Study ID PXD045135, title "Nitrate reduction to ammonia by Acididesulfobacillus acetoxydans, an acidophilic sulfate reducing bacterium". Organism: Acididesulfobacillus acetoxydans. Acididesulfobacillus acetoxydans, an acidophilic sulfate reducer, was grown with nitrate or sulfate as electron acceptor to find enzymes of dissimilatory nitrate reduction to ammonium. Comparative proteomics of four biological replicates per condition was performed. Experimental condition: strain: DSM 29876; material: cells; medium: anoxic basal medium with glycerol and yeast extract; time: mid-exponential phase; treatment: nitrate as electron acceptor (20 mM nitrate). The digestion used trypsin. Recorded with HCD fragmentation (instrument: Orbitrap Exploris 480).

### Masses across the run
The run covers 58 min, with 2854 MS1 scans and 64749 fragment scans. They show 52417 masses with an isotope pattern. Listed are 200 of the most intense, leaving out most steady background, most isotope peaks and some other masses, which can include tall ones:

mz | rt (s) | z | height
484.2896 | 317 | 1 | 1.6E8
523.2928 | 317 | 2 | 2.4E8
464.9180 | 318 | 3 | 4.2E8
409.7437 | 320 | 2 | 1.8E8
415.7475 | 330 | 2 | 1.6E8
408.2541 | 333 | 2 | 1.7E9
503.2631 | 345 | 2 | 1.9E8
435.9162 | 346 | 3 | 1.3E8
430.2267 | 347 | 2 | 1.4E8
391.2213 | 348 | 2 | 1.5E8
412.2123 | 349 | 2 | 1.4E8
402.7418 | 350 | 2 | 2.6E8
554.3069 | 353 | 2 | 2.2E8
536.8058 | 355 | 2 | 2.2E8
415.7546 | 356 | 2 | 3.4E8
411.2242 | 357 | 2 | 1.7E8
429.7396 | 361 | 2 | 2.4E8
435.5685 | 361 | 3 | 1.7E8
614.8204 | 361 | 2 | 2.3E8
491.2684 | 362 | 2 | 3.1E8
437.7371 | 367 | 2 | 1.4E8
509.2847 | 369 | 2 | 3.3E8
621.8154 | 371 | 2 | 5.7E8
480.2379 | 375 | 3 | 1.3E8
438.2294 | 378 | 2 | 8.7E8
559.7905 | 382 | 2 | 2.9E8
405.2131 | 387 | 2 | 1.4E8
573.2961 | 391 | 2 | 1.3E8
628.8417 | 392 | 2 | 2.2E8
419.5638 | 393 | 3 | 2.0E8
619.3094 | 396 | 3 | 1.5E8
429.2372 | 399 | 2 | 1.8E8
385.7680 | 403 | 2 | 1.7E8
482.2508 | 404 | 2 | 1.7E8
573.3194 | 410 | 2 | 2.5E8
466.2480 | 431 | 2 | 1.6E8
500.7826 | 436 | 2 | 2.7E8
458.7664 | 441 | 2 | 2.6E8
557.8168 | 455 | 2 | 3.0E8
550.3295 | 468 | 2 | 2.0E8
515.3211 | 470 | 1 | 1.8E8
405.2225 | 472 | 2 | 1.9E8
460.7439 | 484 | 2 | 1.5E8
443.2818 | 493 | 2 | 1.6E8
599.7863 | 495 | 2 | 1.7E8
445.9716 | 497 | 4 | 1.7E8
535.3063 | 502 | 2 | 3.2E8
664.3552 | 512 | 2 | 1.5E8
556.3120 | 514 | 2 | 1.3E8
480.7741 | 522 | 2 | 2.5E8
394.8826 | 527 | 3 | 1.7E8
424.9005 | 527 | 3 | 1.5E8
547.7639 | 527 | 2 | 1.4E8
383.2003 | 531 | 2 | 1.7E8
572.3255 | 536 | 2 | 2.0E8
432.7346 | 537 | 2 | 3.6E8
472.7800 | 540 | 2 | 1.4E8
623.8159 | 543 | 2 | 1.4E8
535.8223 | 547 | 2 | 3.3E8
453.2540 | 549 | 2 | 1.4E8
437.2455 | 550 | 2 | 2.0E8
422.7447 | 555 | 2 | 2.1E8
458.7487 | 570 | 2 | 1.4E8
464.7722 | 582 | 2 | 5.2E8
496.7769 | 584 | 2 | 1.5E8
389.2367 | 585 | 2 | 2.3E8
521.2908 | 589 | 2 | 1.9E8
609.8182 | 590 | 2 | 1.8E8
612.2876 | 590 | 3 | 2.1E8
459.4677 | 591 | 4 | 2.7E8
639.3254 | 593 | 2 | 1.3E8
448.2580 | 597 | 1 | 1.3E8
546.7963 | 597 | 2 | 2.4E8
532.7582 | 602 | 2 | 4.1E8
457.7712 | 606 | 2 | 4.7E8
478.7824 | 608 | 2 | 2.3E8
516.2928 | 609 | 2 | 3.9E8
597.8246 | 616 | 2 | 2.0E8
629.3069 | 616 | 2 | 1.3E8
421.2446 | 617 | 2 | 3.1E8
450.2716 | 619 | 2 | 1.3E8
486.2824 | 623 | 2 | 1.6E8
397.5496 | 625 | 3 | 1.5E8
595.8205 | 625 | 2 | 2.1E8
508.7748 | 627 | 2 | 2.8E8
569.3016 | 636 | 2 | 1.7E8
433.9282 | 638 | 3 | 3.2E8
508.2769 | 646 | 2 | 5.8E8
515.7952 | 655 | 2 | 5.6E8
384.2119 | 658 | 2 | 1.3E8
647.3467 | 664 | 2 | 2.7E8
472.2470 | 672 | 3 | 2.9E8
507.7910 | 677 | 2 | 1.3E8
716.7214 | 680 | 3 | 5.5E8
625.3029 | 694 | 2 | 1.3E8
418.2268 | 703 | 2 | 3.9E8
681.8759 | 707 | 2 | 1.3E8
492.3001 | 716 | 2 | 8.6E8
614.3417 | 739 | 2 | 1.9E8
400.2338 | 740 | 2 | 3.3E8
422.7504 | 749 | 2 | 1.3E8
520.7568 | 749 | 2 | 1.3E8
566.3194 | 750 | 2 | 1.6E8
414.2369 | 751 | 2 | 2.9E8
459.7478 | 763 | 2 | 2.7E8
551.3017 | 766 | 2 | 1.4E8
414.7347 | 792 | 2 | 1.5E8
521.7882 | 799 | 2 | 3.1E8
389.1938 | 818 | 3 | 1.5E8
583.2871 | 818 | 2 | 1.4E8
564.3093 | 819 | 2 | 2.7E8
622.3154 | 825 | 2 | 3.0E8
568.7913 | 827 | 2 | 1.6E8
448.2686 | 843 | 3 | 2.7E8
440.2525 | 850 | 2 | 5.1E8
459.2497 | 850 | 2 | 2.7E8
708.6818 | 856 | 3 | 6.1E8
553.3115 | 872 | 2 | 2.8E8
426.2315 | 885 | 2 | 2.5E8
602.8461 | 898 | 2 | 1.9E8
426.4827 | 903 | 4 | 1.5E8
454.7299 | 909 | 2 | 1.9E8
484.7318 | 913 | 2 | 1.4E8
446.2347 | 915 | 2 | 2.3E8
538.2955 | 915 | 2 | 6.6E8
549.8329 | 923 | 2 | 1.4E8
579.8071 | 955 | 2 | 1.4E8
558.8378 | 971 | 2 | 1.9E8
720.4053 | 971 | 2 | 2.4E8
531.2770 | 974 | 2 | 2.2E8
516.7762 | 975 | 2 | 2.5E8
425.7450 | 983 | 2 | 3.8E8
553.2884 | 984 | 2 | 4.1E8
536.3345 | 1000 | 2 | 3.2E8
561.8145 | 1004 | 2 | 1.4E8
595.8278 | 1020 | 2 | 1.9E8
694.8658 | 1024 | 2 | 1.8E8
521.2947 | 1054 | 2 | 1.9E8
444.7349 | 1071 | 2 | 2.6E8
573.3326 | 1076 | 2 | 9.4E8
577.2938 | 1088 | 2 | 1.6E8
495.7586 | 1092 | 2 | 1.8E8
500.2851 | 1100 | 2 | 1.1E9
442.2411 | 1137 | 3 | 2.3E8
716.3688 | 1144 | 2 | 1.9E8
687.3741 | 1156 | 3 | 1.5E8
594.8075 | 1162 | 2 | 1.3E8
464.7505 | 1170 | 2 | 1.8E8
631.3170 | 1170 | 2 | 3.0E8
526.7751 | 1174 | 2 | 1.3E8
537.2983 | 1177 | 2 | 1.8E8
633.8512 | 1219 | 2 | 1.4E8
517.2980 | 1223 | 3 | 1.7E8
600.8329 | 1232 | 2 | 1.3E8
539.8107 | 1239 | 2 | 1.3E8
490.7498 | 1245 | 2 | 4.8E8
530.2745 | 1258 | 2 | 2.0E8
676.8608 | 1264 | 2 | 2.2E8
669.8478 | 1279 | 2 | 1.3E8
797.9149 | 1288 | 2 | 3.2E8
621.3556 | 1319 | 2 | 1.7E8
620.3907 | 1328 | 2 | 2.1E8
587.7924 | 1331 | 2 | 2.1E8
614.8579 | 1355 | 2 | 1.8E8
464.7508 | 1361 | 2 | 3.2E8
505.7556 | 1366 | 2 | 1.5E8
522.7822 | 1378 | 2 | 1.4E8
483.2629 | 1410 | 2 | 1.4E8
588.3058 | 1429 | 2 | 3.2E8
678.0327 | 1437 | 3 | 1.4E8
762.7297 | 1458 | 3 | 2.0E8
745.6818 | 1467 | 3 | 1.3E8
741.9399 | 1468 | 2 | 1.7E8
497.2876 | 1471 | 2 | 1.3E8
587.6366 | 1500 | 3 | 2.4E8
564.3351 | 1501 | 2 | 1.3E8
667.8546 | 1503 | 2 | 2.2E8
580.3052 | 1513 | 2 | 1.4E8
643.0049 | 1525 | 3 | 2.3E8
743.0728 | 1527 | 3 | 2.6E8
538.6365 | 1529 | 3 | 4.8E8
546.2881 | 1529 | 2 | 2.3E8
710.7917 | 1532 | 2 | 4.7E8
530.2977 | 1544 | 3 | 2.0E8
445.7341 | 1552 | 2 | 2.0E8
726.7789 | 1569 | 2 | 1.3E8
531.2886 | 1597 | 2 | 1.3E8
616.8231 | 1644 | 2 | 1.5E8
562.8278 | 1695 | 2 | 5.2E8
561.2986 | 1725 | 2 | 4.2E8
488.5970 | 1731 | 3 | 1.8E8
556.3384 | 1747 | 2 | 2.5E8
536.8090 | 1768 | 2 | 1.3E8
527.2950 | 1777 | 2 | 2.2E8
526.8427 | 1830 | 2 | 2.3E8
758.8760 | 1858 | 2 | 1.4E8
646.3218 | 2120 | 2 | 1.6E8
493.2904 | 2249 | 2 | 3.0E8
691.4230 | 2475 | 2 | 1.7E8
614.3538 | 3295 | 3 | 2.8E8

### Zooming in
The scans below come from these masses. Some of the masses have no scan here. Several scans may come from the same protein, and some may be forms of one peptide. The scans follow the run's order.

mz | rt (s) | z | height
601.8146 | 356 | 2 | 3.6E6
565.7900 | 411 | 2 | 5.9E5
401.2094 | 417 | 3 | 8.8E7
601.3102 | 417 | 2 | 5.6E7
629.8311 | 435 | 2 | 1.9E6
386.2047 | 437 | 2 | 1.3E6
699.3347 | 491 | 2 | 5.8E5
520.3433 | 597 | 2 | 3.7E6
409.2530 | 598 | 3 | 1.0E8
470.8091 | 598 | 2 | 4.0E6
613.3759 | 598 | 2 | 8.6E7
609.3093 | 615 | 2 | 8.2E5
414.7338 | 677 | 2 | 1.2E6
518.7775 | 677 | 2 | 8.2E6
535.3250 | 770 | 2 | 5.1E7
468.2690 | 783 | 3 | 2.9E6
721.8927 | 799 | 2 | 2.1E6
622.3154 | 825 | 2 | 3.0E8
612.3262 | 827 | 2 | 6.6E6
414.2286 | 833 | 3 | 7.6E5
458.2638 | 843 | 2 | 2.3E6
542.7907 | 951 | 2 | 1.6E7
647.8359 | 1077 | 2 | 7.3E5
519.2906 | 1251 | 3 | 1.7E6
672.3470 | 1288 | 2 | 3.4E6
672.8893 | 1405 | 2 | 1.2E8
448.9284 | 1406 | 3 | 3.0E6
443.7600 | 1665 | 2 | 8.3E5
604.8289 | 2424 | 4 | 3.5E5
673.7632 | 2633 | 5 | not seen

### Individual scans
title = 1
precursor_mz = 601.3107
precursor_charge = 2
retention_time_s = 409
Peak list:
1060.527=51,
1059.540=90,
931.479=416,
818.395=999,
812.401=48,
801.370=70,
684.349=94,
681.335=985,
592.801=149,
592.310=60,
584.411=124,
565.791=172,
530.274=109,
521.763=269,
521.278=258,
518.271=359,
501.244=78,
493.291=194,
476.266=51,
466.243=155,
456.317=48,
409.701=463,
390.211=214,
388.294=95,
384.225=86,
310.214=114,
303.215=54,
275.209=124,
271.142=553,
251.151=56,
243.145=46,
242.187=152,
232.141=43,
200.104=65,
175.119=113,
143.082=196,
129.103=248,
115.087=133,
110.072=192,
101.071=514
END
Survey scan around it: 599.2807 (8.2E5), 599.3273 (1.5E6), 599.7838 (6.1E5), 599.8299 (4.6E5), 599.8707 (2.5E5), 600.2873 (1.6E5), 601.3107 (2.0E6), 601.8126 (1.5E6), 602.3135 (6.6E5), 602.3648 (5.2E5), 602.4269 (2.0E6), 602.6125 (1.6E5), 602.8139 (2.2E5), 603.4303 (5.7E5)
Best hit: AAQLHYQGTGR
Match confidence: 99%
Identified fragments: 175.119 y1, 232.141 y2, 390.211 y4, 518.271 y5, 681.335 y6, 818.395 y7, 409.701 y7^2, 931.479 y8, 466.243 y8^2, 1059.540 y9, 530.274 y9^2, 565.791 y10^2, 143.082 b2, 271.142 b3, 384.225 b4, 684.349 b6, 812.401 b7, 501.244 y5-17, 801.370 y7-17, 521.763 y9-17^2, 115.087 a2, 243.145 a3, 592.310 prec-18^2, 592.801 prec-17^2, 200.104 internal AQ, 251.151 internal LH, 101.071 imm Q, 110.072 imm H

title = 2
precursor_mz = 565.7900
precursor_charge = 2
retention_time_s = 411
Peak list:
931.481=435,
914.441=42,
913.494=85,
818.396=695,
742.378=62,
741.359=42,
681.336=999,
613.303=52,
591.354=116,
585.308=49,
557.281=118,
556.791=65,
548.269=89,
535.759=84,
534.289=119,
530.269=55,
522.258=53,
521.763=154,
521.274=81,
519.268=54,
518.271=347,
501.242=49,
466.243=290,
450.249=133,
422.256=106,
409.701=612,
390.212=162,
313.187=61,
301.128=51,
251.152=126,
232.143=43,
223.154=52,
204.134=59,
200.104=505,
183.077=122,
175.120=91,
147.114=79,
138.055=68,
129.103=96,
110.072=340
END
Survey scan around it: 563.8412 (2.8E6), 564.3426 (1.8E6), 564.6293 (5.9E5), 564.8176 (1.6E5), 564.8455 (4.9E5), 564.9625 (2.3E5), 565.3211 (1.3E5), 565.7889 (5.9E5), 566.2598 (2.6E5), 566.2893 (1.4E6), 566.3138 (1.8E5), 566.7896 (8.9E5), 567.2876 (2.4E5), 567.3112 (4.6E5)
Compared with scan 1, this peptide measures about 71.04 Da lighter. The peaks in common include that scan's y4, y5, y6, y7, y7^2, y8, y8^2 and y9^2. Shifted by that mass: scan 1's b3 to 200.104 (b2 here), b4 to 313.187 (b3 here).
Best hit: AQLHYQGTGR
Match confidence: 99%
Identified fragments: 175.120 y1, 232.143 y2, 390.212 y4, 518.271 y5, 681.336 y6, 818.396 y7, 409.701 y7^2, 931.481 y8, 466.243 y8^2, 530.269 y9^2, 200.104 b2, 313.187 b3, 450.249 b4, 501.242 y5-17, 521.763 y9-17^2, 183.077 b2-17, 422.256 a4, 556.791 prec-18^2, 557.281 prec-17^2, 223.154 internal LH-28, 251.152 internal LH, 110.072 imm H

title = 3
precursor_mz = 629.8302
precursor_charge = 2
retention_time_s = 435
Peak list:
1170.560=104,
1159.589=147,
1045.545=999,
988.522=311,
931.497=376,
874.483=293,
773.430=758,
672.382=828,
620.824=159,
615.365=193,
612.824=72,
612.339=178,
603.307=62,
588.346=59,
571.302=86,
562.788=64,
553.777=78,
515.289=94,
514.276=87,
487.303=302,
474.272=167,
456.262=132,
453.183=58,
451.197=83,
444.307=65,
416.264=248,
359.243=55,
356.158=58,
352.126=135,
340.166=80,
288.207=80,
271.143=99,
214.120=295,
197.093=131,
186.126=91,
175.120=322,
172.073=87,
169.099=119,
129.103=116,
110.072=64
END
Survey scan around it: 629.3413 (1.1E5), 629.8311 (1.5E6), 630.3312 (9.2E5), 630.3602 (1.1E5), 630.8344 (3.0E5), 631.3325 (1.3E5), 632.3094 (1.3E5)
Best hit: VNGGGTTGQAGALR
Match confidence: 99%
Identified fragments: 175.120 y1, 288.207 y2, 359.243 y3, 416.264 y4, 487.303 y5, 615.365 y6, 672.382 y7, 773.430 y8, 874.483 y9, 931.497 y10, 988.522 y11, 1045.545 y12, 1159.589 y13, 214.120 b2, 271.143 b3, 514.276 y12-18^2, 197.093 b2-17, 186.126 a2, 620.824 prec-18^2, 172.073 internal NG

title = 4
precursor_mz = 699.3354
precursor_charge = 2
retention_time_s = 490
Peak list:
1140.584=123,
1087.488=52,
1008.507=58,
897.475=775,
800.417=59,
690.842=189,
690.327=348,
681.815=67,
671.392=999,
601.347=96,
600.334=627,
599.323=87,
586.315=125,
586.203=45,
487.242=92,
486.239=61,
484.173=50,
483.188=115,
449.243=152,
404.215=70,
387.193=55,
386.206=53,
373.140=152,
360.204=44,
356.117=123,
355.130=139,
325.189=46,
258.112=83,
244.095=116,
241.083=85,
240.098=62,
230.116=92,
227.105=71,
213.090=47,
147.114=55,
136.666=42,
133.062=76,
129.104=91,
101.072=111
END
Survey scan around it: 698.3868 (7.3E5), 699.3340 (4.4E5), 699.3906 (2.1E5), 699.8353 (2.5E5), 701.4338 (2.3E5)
Best hit: QEDQPEAPVQEK
Match confidence: 99%
Identified fragments: 147.114 y1, 404.215 y3, 600.334 y5, 800.417 y7, 897.475 y8, 449.243 y8^2, 1140.584 y10, 258.112 b2, 373.140 b3, 129.104 y1-18, 386.206 y3-18, 387.193 y3-17, 1008.507 y9-17, 240.098 b2-18, 241.083 b2-17, 355.130 b3-18, 356.117 b3-17, 483.188 b4-18, 484.173 b4-17, 101.072 a1, 230.116 a2, 690.327 prec-18^2, 227.105 internal PE, 244.095 internal DQ, 325.189 internal PVQ

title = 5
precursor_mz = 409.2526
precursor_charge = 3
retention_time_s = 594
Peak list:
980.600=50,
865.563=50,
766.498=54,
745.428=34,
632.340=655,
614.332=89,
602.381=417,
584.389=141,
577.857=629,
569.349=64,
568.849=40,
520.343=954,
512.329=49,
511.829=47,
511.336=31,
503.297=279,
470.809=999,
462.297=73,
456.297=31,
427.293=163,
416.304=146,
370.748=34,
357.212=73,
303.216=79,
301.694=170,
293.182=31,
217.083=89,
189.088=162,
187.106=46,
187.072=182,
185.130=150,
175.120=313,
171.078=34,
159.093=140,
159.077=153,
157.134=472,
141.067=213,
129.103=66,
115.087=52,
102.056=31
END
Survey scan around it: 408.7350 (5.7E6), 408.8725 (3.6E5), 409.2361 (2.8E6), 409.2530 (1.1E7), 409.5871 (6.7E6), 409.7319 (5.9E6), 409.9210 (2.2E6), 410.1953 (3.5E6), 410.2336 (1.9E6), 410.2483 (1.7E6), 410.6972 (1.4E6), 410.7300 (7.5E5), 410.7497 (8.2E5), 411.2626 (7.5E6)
Best hit: ADVSLRPALKR
Match confidence: 99%
Identified fragments: 175.120 y1, 303.216 y2, 416.304 y3, 584.389 y5, 370.748 y6^2, 427.293 y7^2, 470.809 y8^2, 520.343 y9^2, 577.857 y10^2, 187.072 b2, 462.297 y8-17^2, 511.336 y9-18^2, 511.829 y9-17^2, 568.849 y10-18^2, 569.349 y10-17^2, 159.077 a2, 157.134 internal AL-28, 185.130 internal AL, 456.297 internal VSLR, 512.329 y9-17^2 13C

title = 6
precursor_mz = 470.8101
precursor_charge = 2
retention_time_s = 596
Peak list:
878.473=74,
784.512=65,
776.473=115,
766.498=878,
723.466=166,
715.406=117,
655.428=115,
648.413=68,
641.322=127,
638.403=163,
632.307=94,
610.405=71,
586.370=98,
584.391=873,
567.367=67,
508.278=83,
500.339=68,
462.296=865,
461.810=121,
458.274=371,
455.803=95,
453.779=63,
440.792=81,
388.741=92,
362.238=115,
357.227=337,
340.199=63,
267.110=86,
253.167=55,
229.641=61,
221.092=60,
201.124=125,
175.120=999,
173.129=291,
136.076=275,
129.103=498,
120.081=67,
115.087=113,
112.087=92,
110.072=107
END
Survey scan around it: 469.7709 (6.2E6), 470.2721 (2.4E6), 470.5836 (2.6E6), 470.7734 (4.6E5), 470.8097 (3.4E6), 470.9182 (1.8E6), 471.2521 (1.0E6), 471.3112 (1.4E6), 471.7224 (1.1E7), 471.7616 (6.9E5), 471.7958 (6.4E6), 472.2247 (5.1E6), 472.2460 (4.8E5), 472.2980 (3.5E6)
Best hit: SLRPALKR
Match confidence: 95%
Identified fragments: 175.120 y1, 584.391 y5, 201.124 b2, 357.227 b3, 638.403 b6, 766.498 b7, 567.367 y5-17, 723.466 y6-17, 362.238 y6-17^2, 340.199 b3-17, 173.129 a2, 610.405 a6, 462.296 prec-17^2, 112.087 imm R-17

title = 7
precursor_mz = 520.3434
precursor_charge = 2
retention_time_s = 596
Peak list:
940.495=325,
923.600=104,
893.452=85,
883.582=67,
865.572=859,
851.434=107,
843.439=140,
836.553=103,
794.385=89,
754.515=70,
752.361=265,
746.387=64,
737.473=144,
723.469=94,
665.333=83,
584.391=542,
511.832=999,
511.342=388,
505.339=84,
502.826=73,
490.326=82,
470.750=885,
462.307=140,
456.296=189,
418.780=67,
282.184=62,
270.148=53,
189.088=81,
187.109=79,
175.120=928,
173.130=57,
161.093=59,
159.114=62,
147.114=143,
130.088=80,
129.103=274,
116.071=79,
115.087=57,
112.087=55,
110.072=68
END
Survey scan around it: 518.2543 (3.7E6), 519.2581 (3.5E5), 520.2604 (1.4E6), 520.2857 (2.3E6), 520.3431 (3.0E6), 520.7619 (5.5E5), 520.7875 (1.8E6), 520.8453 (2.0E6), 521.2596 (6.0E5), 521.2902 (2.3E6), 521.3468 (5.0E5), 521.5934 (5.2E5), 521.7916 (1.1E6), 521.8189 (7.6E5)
Compared with scan 6, the neutral mass is about 99.07 Da heavier. The two peak together, so the shorter may have broken off the longer in the ion source. Shared peaks include that scan's y1 and y5. Shifted by that mass: that scan's b3 to 456.296 (b4 here), b6 to 737.473 (b7 here), b7 to 865.572 (b8 here).
Best hit: VSLRPALKR
Match confidence: 95%
Identified fragments: 175.120 y1, 584.391 y5, 187.109 b2, 456.296 b4, 737.473 b7, 865.572 b8, 723.469 y6-17, 836.553 y7-17, 418.780 y7-17^2, 282.184 b3-18, 159.114 a2, 511.342 prec-18^2, 511.832 prec-17^2, 112.087 imm R-17

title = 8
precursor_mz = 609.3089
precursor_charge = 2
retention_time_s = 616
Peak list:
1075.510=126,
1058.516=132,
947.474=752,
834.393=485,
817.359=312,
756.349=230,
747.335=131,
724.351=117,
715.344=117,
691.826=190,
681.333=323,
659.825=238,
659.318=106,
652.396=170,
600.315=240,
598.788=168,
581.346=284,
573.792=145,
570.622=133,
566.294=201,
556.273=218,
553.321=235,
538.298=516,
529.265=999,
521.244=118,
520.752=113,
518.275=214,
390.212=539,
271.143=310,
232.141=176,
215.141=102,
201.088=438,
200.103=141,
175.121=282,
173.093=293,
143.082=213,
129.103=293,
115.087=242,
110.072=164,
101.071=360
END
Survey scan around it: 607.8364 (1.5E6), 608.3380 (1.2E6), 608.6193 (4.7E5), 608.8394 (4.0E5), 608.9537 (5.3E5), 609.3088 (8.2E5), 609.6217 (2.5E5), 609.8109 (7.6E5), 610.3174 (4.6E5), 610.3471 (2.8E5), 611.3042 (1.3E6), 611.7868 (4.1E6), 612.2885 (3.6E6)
Against scan 1, this peptide measures about 16.00 Da heavier. Shared peaks include that scan's b2, b3, y1, y2, y4, y5 and y6. Shifted by that mass, divided by the ion's charge: that scan's y7 to 834.393, y8 to 947.474, y10^2 to 573.792.
Best hit: AAQLH(ox)YQGTGR
Match confidence: 90%
Identified fragments: 175.121 y1, 232.141 y2, 390.212 y4, 518.275 y5, 681.333 y6, 834.393 y7, 947.474 y8, 1075.510 y9, 573.792 y10^2, 143.082 b2, 271.143 b3, 817.359 y7-17, 1058.516 y9-17, 529.265 y9-18^2, 115.087 a2, 600.315 prec-18^2, 200.103 internal AQ, 101.071 imm Q, 110.072 imm H

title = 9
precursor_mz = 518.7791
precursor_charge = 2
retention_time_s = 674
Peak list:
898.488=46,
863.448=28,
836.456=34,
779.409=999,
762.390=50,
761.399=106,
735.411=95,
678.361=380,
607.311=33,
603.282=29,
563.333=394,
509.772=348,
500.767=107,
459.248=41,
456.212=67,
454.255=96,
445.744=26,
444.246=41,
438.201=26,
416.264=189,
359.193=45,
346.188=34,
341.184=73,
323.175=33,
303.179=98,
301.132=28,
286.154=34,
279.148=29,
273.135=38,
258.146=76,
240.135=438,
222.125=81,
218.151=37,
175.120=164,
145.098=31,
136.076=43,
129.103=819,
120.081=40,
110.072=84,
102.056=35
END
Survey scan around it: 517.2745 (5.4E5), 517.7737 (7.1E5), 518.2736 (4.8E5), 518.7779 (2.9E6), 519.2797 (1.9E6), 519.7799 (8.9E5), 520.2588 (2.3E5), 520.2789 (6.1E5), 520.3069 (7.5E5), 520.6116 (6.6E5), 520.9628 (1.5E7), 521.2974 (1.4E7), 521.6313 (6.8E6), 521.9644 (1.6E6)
Best hit: EKTDFLQR
Match confidence: 99%
Identified fragments: 175.120 y1, 303.179 y2, 416.264 y3, 563.333 y4, 678.361 y5, 779.409 y6, 454.255 y7^2, 258.146 b2, 359.193 b3, 286.154 y2-17, 761.399 y6-18, 445.744 y7-17^2, 240.135 b2-18, 341.184 b3-18, 456.212 b4-18, 603.282 b5-18, 102.056 a1, 509.772 prec-18^2, 120.081 imm F

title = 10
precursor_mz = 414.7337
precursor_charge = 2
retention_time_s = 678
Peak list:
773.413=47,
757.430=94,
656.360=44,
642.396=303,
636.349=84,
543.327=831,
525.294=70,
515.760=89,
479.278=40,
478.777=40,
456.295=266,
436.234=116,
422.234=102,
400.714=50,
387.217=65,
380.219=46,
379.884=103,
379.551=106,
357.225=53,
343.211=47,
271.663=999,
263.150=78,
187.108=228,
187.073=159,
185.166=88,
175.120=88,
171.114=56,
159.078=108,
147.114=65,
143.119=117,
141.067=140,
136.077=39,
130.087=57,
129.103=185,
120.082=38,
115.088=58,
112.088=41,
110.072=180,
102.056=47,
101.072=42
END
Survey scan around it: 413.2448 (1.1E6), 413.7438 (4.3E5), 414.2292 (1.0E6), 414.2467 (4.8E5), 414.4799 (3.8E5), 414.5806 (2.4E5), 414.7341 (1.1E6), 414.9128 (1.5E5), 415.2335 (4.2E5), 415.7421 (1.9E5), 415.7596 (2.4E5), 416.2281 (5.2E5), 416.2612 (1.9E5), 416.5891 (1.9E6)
Best hit: ADVSLRPA
Match confidence: 99%
Identified fragments: 187.108 y2, 343.211 y3, 456.295 y4, 543.327 y5, 642.396 y6, 757.430 y7, 187.073 b2, 159.078 a2, 357.225 internal SLR, 112.088 imm R-17

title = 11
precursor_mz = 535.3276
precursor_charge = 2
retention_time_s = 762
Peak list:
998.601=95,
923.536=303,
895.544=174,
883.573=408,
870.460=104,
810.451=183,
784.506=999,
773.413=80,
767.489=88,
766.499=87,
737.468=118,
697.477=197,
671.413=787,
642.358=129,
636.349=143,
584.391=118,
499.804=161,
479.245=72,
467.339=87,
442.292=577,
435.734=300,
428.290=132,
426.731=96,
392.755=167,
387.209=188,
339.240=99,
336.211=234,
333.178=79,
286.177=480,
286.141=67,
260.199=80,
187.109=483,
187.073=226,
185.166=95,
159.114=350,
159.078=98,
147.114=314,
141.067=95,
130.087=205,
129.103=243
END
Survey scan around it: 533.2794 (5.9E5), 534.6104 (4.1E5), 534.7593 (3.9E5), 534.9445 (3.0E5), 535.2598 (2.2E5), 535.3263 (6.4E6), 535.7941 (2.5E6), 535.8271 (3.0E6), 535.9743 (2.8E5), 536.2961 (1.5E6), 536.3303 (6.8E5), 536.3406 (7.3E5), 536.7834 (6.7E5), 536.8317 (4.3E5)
Compared with scan 5, this peptide measures about 156.10 Da lighter. Shared peaks include that scan's b2. Shifted by that mass, divided by the ion's charge: scan 5's y5 to 428.290 (y4 here), y8^2 to 392.755 (y7^2 here), y9^2 to 442.292 (y8^2 here), y10^2 to 499.804 (y9^2 here).
Best hit: ADVSLRPALK
Match confidence: 99%
Identified fragments: 147.114 y1, 260.199 y2, 428.290 y4, 584.391 y5, 697.477 y6, 784.506 y7, 392.755 y7^2, 883.573 y8, 442.292 y8^2, 998.601 y9, 499.804 y9^2, 187.073 b2, 286.141 b3, 642.358 b6, 810.451 b8, 923.536 b9, 129.103 y1-18, 130.087 y1-17, 766.499 y7-18, 767.489 y7-17, 159.078 a2, 895.544 a9, 159.114 internal VS-28, 187.109 internal VS

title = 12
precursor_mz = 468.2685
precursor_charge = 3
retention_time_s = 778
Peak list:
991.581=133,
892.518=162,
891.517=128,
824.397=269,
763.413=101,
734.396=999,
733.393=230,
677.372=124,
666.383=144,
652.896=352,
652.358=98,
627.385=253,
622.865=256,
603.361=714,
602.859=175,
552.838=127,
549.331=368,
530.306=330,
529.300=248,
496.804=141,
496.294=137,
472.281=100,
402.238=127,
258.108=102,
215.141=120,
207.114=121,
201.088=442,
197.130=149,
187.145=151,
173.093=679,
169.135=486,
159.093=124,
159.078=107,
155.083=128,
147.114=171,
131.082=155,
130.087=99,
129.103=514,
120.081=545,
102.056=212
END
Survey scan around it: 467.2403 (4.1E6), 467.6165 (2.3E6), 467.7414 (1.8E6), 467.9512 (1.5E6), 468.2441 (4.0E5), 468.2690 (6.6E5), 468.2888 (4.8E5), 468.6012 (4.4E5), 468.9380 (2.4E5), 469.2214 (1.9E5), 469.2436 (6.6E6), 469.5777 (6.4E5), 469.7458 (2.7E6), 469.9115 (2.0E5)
Best hit: ASFGVWKPKPAKS
Match confidence: 90%
Identified fragments: 402.238 y4, 627.385 y6, 549.331 y10^2, 622.865 y11^2, 666.383 y12^2, 159.078 b2, 131.082 a2, 120.081 imm F, 159.093 imm W
Looks chimeric with: AEGFGPEVK/2 at m/z 467.24, with 147.114 y1, 201.088 b2, 258.108 b3, 472.281 y4, 529.300 y5, 733.393 y7

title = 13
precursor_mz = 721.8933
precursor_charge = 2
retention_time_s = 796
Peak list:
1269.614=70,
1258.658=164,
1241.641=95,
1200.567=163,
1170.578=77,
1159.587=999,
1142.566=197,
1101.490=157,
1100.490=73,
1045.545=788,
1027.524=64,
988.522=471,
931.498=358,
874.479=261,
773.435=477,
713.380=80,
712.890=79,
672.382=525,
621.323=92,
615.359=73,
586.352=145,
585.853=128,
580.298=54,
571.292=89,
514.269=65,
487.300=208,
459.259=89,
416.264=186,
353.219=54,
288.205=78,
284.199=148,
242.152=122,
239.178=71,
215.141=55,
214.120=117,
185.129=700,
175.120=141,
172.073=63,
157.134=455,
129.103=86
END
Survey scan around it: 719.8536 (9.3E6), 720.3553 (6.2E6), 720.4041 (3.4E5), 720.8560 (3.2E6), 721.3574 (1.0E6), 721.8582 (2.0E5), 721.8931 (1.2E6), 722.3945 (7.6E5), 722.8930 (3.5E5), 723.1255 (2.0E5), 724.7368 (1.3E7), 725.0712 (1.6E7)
Relative to scan 3, this peptide measures about 184.13 Da heavier. Recurring here: scan 3's y6, y7, y8, y9, y10, y11, y12 and y13.
Best hit: ALVNGGGTTGQAGALR
Match confidence: 99%
Identified fragments: 175.120 y1, 288.205 y2, 416.264 y4, 487.300 y5, 615.359 y6, 672.382 y7, 773.435 y8, 874.479 y9, 931.498 y10, 988.522 y11, 1045.545 y12, 1159.587 y13, 580.298 y13^2, 1258.658 y14, 185.129 b2, 284.199 b3, 1027.524 b12, 514.269 y12-18^2, 1142.566 y13-17, 571.292 y13-18^2, 1241.641 y14-17, 621.323 y14-17^2, 157.134 a2, 712.890 prec-18^2, 713.380 prec-17^2, 172.073 internal NG, 214.120 internal VN, 242.152 internal GAL

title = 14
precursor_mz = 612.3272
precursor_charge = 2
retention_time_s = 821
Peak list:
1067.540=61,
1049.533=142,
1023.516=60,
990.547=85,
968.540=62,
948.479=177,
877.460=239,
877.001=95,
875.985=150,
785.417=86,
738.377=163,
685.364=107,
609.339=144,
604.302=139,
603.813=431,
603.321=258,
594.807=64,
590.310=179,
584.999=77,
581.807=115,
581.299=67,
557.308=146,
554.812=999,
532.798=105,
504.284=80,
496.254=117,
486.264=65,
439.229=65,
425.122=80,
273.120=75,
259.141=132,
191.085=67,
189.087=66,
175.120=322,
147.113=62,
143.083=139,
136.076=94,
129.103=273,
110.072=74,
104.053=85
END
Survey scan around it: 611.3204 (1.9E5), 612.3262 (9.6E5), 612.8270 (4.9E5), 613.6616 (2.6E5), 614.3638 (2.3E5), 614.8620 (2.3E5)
Best hit: DTIREIGYTR
Match confidence: 99%
Identified fragments: 175.120 y1, 439.229 y3, 496.254 y4, 609.339 y5, 738.377 y6, 504.284 y8^2, 554.812 y9^2, 486.264 b4, 785.417 b7, 948.479 b8, 1049.533 b9, 259.141 y2-17, 877.460 y7-17, 990.547 y8-17, 189.087 a2, 603.321 prec-18^2, 603.813 prec-17^2, 136.076 imm Y

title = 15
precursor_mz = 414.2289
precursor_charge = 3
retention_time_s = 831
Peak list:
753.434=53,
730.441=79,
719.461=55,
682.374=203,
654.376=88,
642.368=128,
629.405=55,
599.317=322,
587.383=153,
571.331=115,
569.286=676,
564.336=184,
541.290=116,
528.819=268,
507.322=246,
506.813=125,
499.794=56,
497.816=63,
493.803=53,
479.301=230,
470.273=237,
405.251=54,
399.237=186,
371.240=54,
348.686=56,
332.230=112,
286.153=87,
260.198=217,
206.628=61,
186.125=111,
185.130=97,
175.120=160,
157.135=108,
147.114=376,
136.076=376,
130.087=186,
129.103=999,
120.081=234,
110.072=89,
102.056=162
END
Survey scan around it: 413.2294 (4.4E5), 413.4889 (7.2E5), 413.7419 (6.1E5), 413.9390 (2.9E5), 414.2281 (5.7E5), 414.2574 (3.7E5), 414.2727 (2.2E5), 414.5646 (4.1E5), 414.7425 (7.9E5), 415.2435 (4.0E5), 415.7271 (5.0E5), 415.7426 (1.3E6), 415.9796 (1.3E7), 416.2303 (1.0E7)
Best hit: RELAEYFGKK
Match confidence: 99%
Identified fragments: 147.114 y1, 332.230 y3, 479.301 y4, 642.368 y5, 286.153 b2, 399.237 b3, 470.273 b4, 599.317 b5, 129.103 y1-18, 130.087 y1-17, 371.240 a3, 102.056 imm E, 120.081 imm F, 136.076 imm Y

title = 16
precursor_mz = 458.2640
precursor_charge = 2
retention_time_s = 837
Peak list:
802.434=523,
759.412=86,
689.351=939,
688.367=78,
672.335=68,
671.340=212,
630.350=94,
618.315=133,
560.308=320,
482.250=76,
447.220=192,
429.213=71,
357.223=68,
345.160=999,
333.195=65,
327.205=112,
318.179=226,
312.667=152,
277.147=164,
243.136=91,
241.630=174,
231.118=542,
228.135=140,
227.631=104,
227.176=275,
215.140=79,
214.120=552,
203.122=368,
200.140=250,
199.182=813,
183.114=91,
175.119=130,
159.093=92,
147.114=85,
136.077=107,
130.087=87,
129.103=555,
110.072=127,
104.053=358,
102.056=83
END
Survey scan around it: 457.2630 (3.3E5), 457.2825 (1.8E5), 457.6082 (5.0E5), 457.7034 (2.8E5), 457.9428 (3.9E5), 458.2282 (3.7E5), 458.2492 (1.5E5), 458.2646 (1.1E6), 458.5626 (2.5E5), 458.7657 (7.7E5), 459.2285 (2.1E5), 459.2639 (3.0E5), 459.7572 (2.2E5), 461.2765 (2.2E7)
Best hit: ILEIEGNK
Match confidence: 99%
Identified fragments: 147.114 y1, 318.179 y3, 447.220 y4, 560.308 y5, 689.351 y6, 802.434 y7, 227.176 b2, 129.103 y1-18, 130.087 y1-17, 429.213 y4-18, 671.340 y6-18, 199.182 a2, 102.056 imm E

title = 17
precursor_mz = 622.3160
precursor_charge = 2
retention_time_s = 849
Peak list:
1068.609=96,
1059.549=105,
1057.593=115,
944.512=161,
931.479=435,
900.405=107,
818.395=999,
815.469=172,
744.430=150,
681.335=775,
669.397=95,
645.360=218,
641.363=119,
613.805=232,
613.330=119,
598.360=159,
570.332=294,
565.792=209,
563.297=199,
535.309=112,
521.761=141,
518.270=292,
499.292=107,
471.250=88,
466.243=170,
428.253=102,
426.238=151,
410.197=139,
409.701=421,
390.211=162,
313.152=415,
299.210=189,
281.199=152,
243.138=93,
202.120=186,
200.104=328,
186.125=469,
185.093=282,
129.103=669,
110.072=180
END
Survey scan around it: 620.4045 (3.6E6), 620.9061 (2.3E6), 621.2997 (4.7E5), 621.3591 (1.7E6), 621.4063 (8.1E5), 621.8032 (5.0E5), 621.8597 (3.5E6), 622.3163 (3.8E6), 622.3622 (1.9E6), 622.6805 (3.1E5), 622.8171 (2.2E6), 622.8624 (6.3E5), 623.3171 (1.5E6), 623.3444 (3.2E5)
Compared with scan 1, the neutral mass is about 42.01 Da heavier. Recurring here: that scan's y4, y5, y6, y7, y7^2, y8, y8^2 and y10^2. Shifted by that mass: that scan's b2 to 185.093, b3 to 313.152, b4 to 426.238.
Best hit: (ac)-AAQLHYQGTGR
Match confidence: 99%
Identified fragments: 390.211 y4, 518.270 y5, 681.335 y6, 818.395 y7, 409.701 y7^2, 931.479 y8, 466.243 y8^2, 565.792 y10^2, 185.093 b2, 313.152 b3, 426.238 b4, 563.297 b5, 521.761 y9-17^2, 613.805 prec-17^2, 200.104 internal AQ, 110.072 imm H
Looks chimeric with: GKIEAVGGKVEVG/2 at m/z 621.86, with 186.125 b2, 299.210 b3, 428.253 b4, 499.292 b5, 598.360 b6, 645.360 y7, 744.430 y8, 815.469 y9, 944.512 y10, 1057.593 y11, 1068.609 b11

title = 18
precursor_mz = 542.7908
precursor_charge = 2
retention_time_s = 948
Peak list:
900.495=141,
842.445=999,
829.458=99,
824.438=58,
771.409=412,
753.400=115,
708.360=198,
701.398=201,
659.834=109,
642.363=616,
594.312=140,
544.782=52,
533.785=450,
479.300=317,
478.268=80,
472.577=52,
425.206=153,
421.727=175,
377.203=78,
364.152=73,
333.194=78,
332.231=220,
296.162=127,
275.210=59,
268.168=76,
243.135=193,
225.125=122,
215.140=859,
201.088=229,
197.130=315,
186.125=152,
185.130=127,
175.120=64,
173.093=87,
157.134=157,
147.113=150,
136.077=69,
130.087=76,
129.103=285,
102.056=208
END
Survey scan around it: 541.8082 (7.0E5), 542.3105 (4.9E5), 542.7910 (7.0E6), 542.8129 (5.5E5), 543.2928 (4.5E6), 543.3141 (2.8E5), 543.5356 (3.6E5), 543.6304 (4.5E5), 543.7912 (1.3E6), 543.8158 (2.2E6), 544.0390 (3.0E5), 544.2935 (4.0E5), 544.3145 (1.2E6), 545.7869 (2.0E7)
Relative to scan 15, this peptide measures about 156.10 Da lighter. Recurring here: scan 15's y1, y3, y4 and y5. Moved by the same mass: scan 15's b3 to 243.135 (b2 here).
Best hit: ELAEYFGKK
Match confidence: 99%
Identified fragments: 147.113 y1, 275.210 y2, 332.231 y3, 479.300 y4, 642.363 y5, 771.409 y6, 842.445 y7, 421.727 y7^2, 478.268 y8^2, 243.135 b2, 129.103 y1-18, 130.087 y1-17, 753.400 y6-18, 377.203 y6-18^2, 824.438 y7-18, 225.125 b2-18, 296.162 b3-18, 425.206 b4-18, 102.056 a1, 215.140 a2, 533.785 prec-18^2, 157.134 internal LA-28, 173.093 internal AE-28, 185.130 internal LA, 186.125 internal GK, 201.088 internal AE, 333.194 internal FGK, 364.152 internal AEY, 136.077 imm Y

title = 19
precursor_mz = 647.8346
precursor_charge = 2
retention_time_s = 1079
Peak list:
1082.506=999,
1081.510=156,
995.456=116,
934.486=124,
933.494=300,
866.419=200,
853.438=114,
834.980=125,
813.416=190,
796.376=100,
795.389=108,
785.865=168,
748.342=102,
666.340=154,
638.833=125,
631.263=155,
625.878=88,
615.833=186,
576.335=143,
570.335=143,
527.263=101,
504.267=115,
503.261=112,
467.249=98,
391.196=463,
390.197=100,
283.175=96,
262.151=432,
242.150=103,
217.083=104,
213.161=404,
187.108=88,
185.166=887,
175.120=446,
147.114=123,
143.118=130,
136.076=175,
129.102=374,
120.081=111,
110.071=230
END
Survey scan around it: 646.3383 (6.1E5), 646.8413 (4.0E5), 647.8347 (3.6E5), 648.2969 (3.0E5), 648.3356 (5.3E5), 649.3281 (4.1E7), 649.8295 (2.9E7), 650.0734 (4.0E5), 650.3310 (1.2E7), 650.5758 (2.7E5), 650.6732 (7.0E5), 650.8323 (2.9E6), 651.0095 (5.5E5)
Best hit: IVSEAEYLNEK
Match confidence: 99%
Identified fragments: 147.114 y1, 390.197 y3, 666.340 y5, 795.389 y6, 866.419 y7, 995.456 y8, 1082.506 y9, 213.161 b2, 129.102 y1-18, 185.166 a2, 638.833 prec-18^2, 391.196 internal YLN, 136.076 imm Y

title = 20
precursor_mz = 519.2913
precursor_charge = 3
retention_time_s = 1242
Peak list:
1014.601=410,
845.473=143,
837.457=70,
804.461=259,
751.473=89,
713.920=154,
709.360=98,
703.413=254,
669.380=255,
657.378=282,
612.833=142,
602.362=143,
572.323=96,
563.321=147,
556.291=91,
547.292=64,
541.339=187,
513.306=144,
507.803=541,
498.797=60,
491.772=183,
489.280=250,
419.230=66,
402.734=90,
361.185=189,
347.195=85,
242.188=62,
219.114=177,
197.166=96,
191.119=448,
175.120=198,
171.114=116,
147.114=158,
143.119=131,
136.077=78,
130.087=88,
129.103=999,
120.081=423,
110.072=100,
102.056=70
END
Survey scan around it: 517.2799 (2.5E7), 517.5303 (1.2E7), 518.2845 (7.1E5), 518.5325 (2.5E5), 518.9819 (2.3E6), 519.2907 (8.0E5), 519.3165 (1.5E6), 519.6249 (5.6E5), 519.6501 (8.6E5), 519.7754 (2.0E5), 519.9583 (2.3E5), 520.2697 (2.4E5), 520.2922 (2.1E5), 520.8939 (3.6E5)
Best hit: AFLIEHGQTIVAEK
Match confidence: 99%
Identified fragments: 147.114 y1, 347.195 y3, 845.473 y8, 491.772 y9^2, 556.291 y10^2, 612.833 y11^2, 669.380 y12^2, 219.114 b2, 129.103 y1-18, 130.087 y1-17, 541.339 y5-18, 547.292 b10-17^2, 191.119 a2, 102.056 imm E, 110.072 imm H, 120.081 imm F
Looks chimeric with: KLGLEPLTTLKADR/3 at m/z 518.98, with 175.120 y1, 242.188 b2, 361.185 y3, 489.280 y4, 602.362 y5, 703.413 y6, 751.473 b7, 804.461 y7, 1014.601 y9

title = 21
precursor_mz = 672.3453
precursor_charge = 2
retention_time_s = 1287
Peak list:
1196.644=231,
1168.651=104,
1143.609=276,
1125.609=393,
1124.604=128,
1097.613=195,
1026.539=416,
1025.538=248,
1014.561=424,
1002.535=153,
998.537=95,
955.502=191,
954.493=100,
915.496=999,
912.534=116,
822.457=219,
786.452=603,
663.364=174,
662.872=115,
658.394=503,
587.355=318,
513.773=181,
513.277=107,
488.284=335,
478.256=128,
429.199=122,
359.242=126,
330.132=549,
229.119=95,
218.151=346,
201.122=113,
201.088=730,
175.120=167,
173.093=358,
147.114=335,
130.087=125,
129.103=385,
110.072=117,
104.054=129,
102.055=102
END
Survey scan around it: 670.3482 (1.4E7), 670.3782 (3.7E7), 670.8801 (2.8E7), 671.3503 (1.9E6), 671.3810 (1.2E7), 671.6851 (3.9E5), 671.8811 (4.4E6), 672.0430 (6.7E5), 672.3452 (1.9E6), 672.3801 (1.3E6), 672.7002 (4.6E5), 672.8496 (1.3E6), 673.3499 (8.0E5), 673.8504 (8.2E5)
Best hit: AEEVEQAVELAR
Match confidence: 99%
Identified fragments: 175.120 y1, 359.242 y3, 488.284 y4, 587.355 y5, 658.394 y6, 786.452 y7, 915.496 y8, 1014.561 y9, 1143.609 y10, 201.088 b2, 330.132 b3, 429.199 b4, 173.093 a2, 229.119 internal EV, 102.055 imm E

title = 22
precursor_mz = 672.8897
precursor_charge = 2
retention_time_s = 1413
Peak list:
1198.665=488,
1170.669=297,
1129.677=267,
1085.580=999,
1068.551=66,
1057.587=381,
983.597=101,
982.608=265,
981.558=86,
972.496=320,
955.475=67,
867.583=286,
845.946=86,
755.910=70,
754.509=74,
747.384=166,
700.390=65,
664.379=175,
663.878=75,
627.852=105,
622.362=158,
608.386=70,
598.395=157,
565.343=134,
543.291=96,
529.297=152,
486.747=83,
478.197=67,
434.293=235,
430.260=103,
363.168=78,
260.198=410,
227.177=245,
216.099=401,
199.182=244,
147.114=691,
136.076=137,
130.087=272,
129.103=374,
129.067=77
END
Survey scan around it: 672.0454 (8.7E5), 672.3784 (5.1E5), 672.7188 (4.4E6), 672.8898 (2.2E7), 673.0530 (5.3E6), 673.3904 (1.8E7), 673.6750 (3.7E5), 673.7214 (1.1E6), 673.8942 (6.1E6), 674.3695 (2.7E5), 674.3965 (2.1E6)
Best hit: TNFDLRPAGIIK
Match confidence: 99%
Identified fragments: 147.114 y1, 260.198 y2, 598.395 y6, 867.583 y8, 434.293 y8^2, 982.608 y9, 1129.677 y10, 565.343 y10^2, 622.362 y11^2, 216.099 b2, 363.168 b3, 478.197 b4, 747.384 b6, 972.496 b9, 486.747 b9^2, 1085.580 b10, 543.291 b10^2, 1198.665 b11, 129.103 y1-18, 130.087 y1-17, 955.475 b9-17, 1068.551 b10-17, 1057.587 a10, 1170.669 a11, 663.878 prec-18^2, 664.379 prec-17^2, 129.067 internal AG, 199.182 internal II-28, 227.177 internal II

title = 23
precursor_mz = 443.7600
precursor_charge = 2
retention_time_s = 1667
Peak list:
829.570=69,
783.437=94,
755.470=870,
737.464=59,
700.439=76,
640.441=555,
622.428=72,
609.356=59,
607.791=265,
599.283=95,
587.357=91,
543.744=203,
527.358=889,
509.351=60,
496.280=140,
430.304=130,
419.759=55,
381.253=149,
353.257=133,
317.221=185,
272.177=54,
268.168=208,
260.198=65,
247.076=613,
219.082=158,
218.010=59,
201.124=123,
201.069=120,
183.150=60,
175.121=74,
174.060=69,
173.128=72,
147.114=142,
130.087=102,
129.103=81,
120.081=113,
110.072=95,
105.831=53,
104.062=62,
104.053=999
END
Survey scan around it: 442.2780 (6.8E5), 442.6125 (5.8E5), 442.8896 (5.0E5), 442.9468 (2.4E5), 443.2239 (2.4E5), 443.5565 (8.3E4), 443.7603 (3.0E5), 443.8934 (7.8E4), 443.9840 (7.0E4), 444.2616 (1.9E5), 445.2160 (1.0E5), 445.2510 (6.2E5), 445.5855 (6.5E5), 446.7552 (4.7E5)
Best hit: MDLPLGIK
Match confidence: 99%
Identified fragments: 147.114 y1, 260.198 y2, 317.221 y3, 430.304 y4, 527.358 y5, 640.441 y6, 755.470 y7, 247.076 b2, 129.103 y1-18, 130.087 y1-17, 737.464 y7-18, 219.082 a2, 268.168 internal PLG, 381.253 internal LPLG, 104.053 imm M

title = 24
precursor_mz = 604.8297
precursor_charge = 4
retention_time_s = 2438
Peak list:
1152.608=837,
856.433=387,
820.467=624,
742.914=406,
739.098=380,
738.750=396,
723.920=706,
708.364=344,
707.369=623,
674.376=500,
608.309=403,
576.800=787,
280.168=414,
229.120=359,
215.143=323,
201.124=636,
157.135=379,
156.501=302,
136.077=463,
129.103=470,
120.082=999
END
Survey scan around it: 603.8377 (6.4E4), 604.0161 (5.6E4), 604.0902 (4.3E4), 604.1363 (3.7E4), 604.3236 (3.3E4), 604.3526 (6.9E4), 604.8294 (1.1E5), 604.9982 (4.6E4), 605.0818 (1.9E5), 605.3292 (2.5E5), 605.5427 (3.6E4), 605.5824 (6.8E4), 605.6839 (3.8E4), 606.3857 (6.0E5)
Best hit: DLLEHVIFPTVPAELLDEHTK
Match confidence: 90%
Identified fragments: 1152.608 y10, 576.800 y10^2, 229.120 b2, 608.309 b5, 707.369 b6, 820.467 b7, 129.103 y1-18, 201.124 a2, 120.082 imm F

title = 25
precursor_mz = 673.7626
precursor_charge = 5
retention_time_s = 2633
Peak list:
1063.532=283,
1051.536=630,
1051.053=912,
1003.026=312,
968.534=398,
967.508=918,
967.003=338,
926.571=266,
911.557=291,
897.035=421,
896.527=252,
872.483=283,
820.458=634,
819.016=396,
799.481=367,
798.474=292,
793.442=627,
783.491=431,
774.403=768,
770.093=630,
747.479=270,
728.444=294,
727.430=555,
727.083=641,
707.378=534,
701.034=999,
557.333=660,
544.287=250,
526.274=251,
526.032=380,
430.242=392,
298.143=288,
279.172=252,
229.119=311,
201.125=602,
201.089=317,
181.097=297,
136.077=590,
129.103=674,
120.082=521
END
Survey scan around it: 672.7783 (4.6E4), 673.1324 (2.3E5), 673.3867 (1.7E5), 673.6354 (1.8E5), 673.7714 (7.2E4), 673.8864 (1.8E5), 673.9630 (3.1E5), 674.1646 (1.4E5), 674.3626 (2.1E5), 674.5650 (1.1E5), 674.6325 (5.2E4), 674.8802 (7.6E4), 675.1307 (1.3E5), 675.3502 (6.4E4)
Compared with scan 24, this peptide measures about 948.49 Da heavier. Recurring here: scan 24's b2, b6 and b7. Moved by the same mass, divided by the ion's charge: scan 24's y10^2 to 1051.053 (y18^2 here).
Best hit: DLLEHVIFPTVPAELLDEHTKYFINPTGR
Match confidence: 90%
Identified fragments: 430.242 y4, 544.287 y5, 967.508 y8, 967.003 y16^2, 1051.053 y18^2, 701.034 y18^3, 229.119 b2, 707.378 b6, 820.458 b7, 526.274 y5-18, 201.125 a2, 298.143 internal PAE, 120.082 imm F, 136.077 imm Y

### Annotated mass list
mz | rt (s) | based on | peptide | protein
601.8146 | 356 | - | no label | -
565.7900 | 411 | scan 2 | AQLHYQGTGR | rpsI
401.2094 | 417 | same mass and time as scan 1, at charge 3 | AAQLHYQGTGR | rpsI
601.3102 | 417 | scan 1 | AAQLHYQGTGR | rpsI
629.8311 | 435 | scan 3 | VNGGGTTGQAGALR | rpsI
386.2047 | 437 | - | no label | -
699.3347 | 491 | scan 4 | QEDQPEAPVQEK | Negative regulator of genetic competence (A0A8S0Y094)
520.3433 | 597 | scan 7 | VSLRPALKR | rpsI
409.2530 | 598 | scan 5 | ADVSLRPALKR | rpsI
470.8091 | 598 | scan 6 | SLRPALKR | rpsI
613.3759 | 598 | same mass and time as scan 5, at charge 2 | ADVSLRPALKR | rpsI
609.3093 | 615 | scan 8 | AAQLH(ox)YQGTGR | rpsI
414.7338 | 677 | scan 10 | ADVSLRPA | rpsI
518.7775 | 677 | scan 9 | EKTDFLQR | Transaldolase (A0A8S0W1Y0)
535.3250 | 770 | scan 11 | ADVSLRPALK | rpsI
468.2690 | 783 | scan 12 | ASFGVWKPKPAKS | Negative regulator of genetic competence (A0A8S0Y094)
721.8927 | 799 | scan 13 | ALVNGGGTTGQAGALR | rpsI
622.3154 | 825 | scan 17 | (ac)-AAQLHYQGTGR | rpsI
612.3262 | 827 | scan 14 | DTIREIGYTR | metK
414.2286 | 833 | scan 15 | RELAEYFGKK | rpsI
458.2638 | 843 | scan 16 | ILEIEGNK | fabZ
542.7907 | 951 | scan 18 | ELAEYFGKK | rpsI
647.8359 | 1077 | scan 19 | IVSEAEYLNEK | Transaldolase (A0A8S0W1Y0)
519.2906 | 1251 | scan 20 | AFLIEHGQTIVAEK | Negative regulator of genetic competence (A0A8S0Y094)
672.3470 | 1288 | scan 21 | AEEVEQAVELAR | UDP-N-acetylglucosamine 2-epimerase (A0A8S0X1H9)
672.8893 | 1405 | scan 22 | TNFDLRPAGIIK | metK
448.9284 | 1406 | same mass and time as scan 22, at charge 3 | TNFDLRPAGIIK | metK
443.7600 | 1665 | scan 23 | MDLPLGIK | Thioesterase superfamily (A0A8S0VWN6)
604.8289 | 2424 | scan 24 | DLLEHVIFPTVPAELLDEHTK | metK
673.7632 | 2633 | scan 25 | DLLEHVIFPTVPAELLDEHTKYFINPTGR | metK

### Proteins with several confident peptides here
- Scans 1, 2, 3, 5, 6, 7, 8, 10, 11, 13, 15, 17 and 18: 11 peptides of Small ribosomal subunit protein uS9 (rpsI, A0A8S0W201). These scans cover residues 2-12, 34-43, 66-81 and 91-101 of its 131 residues.
- Scans 4, 12 and 20: 3 peptides of Negative regulator of genetic competence (DEACI_0239, A0A8S0Y094). These scans cover residues 79-90, 169-182 and 189-201 of its 201 residues.
- Scans 9 and 19: 2 peptides of Transaldolase (DEACI_0758, A0A8S0W1Y0). These scans cover residues 35-42 and 68-78 of its 225 residues.
- Scans 14, 22, 24 and 25: 4 peptides of S-adenosylmethionine synthase (metK, A0A8S0X6W3). These scans cover residues 71-80, 213-241 and 343-354 of its 396 residues.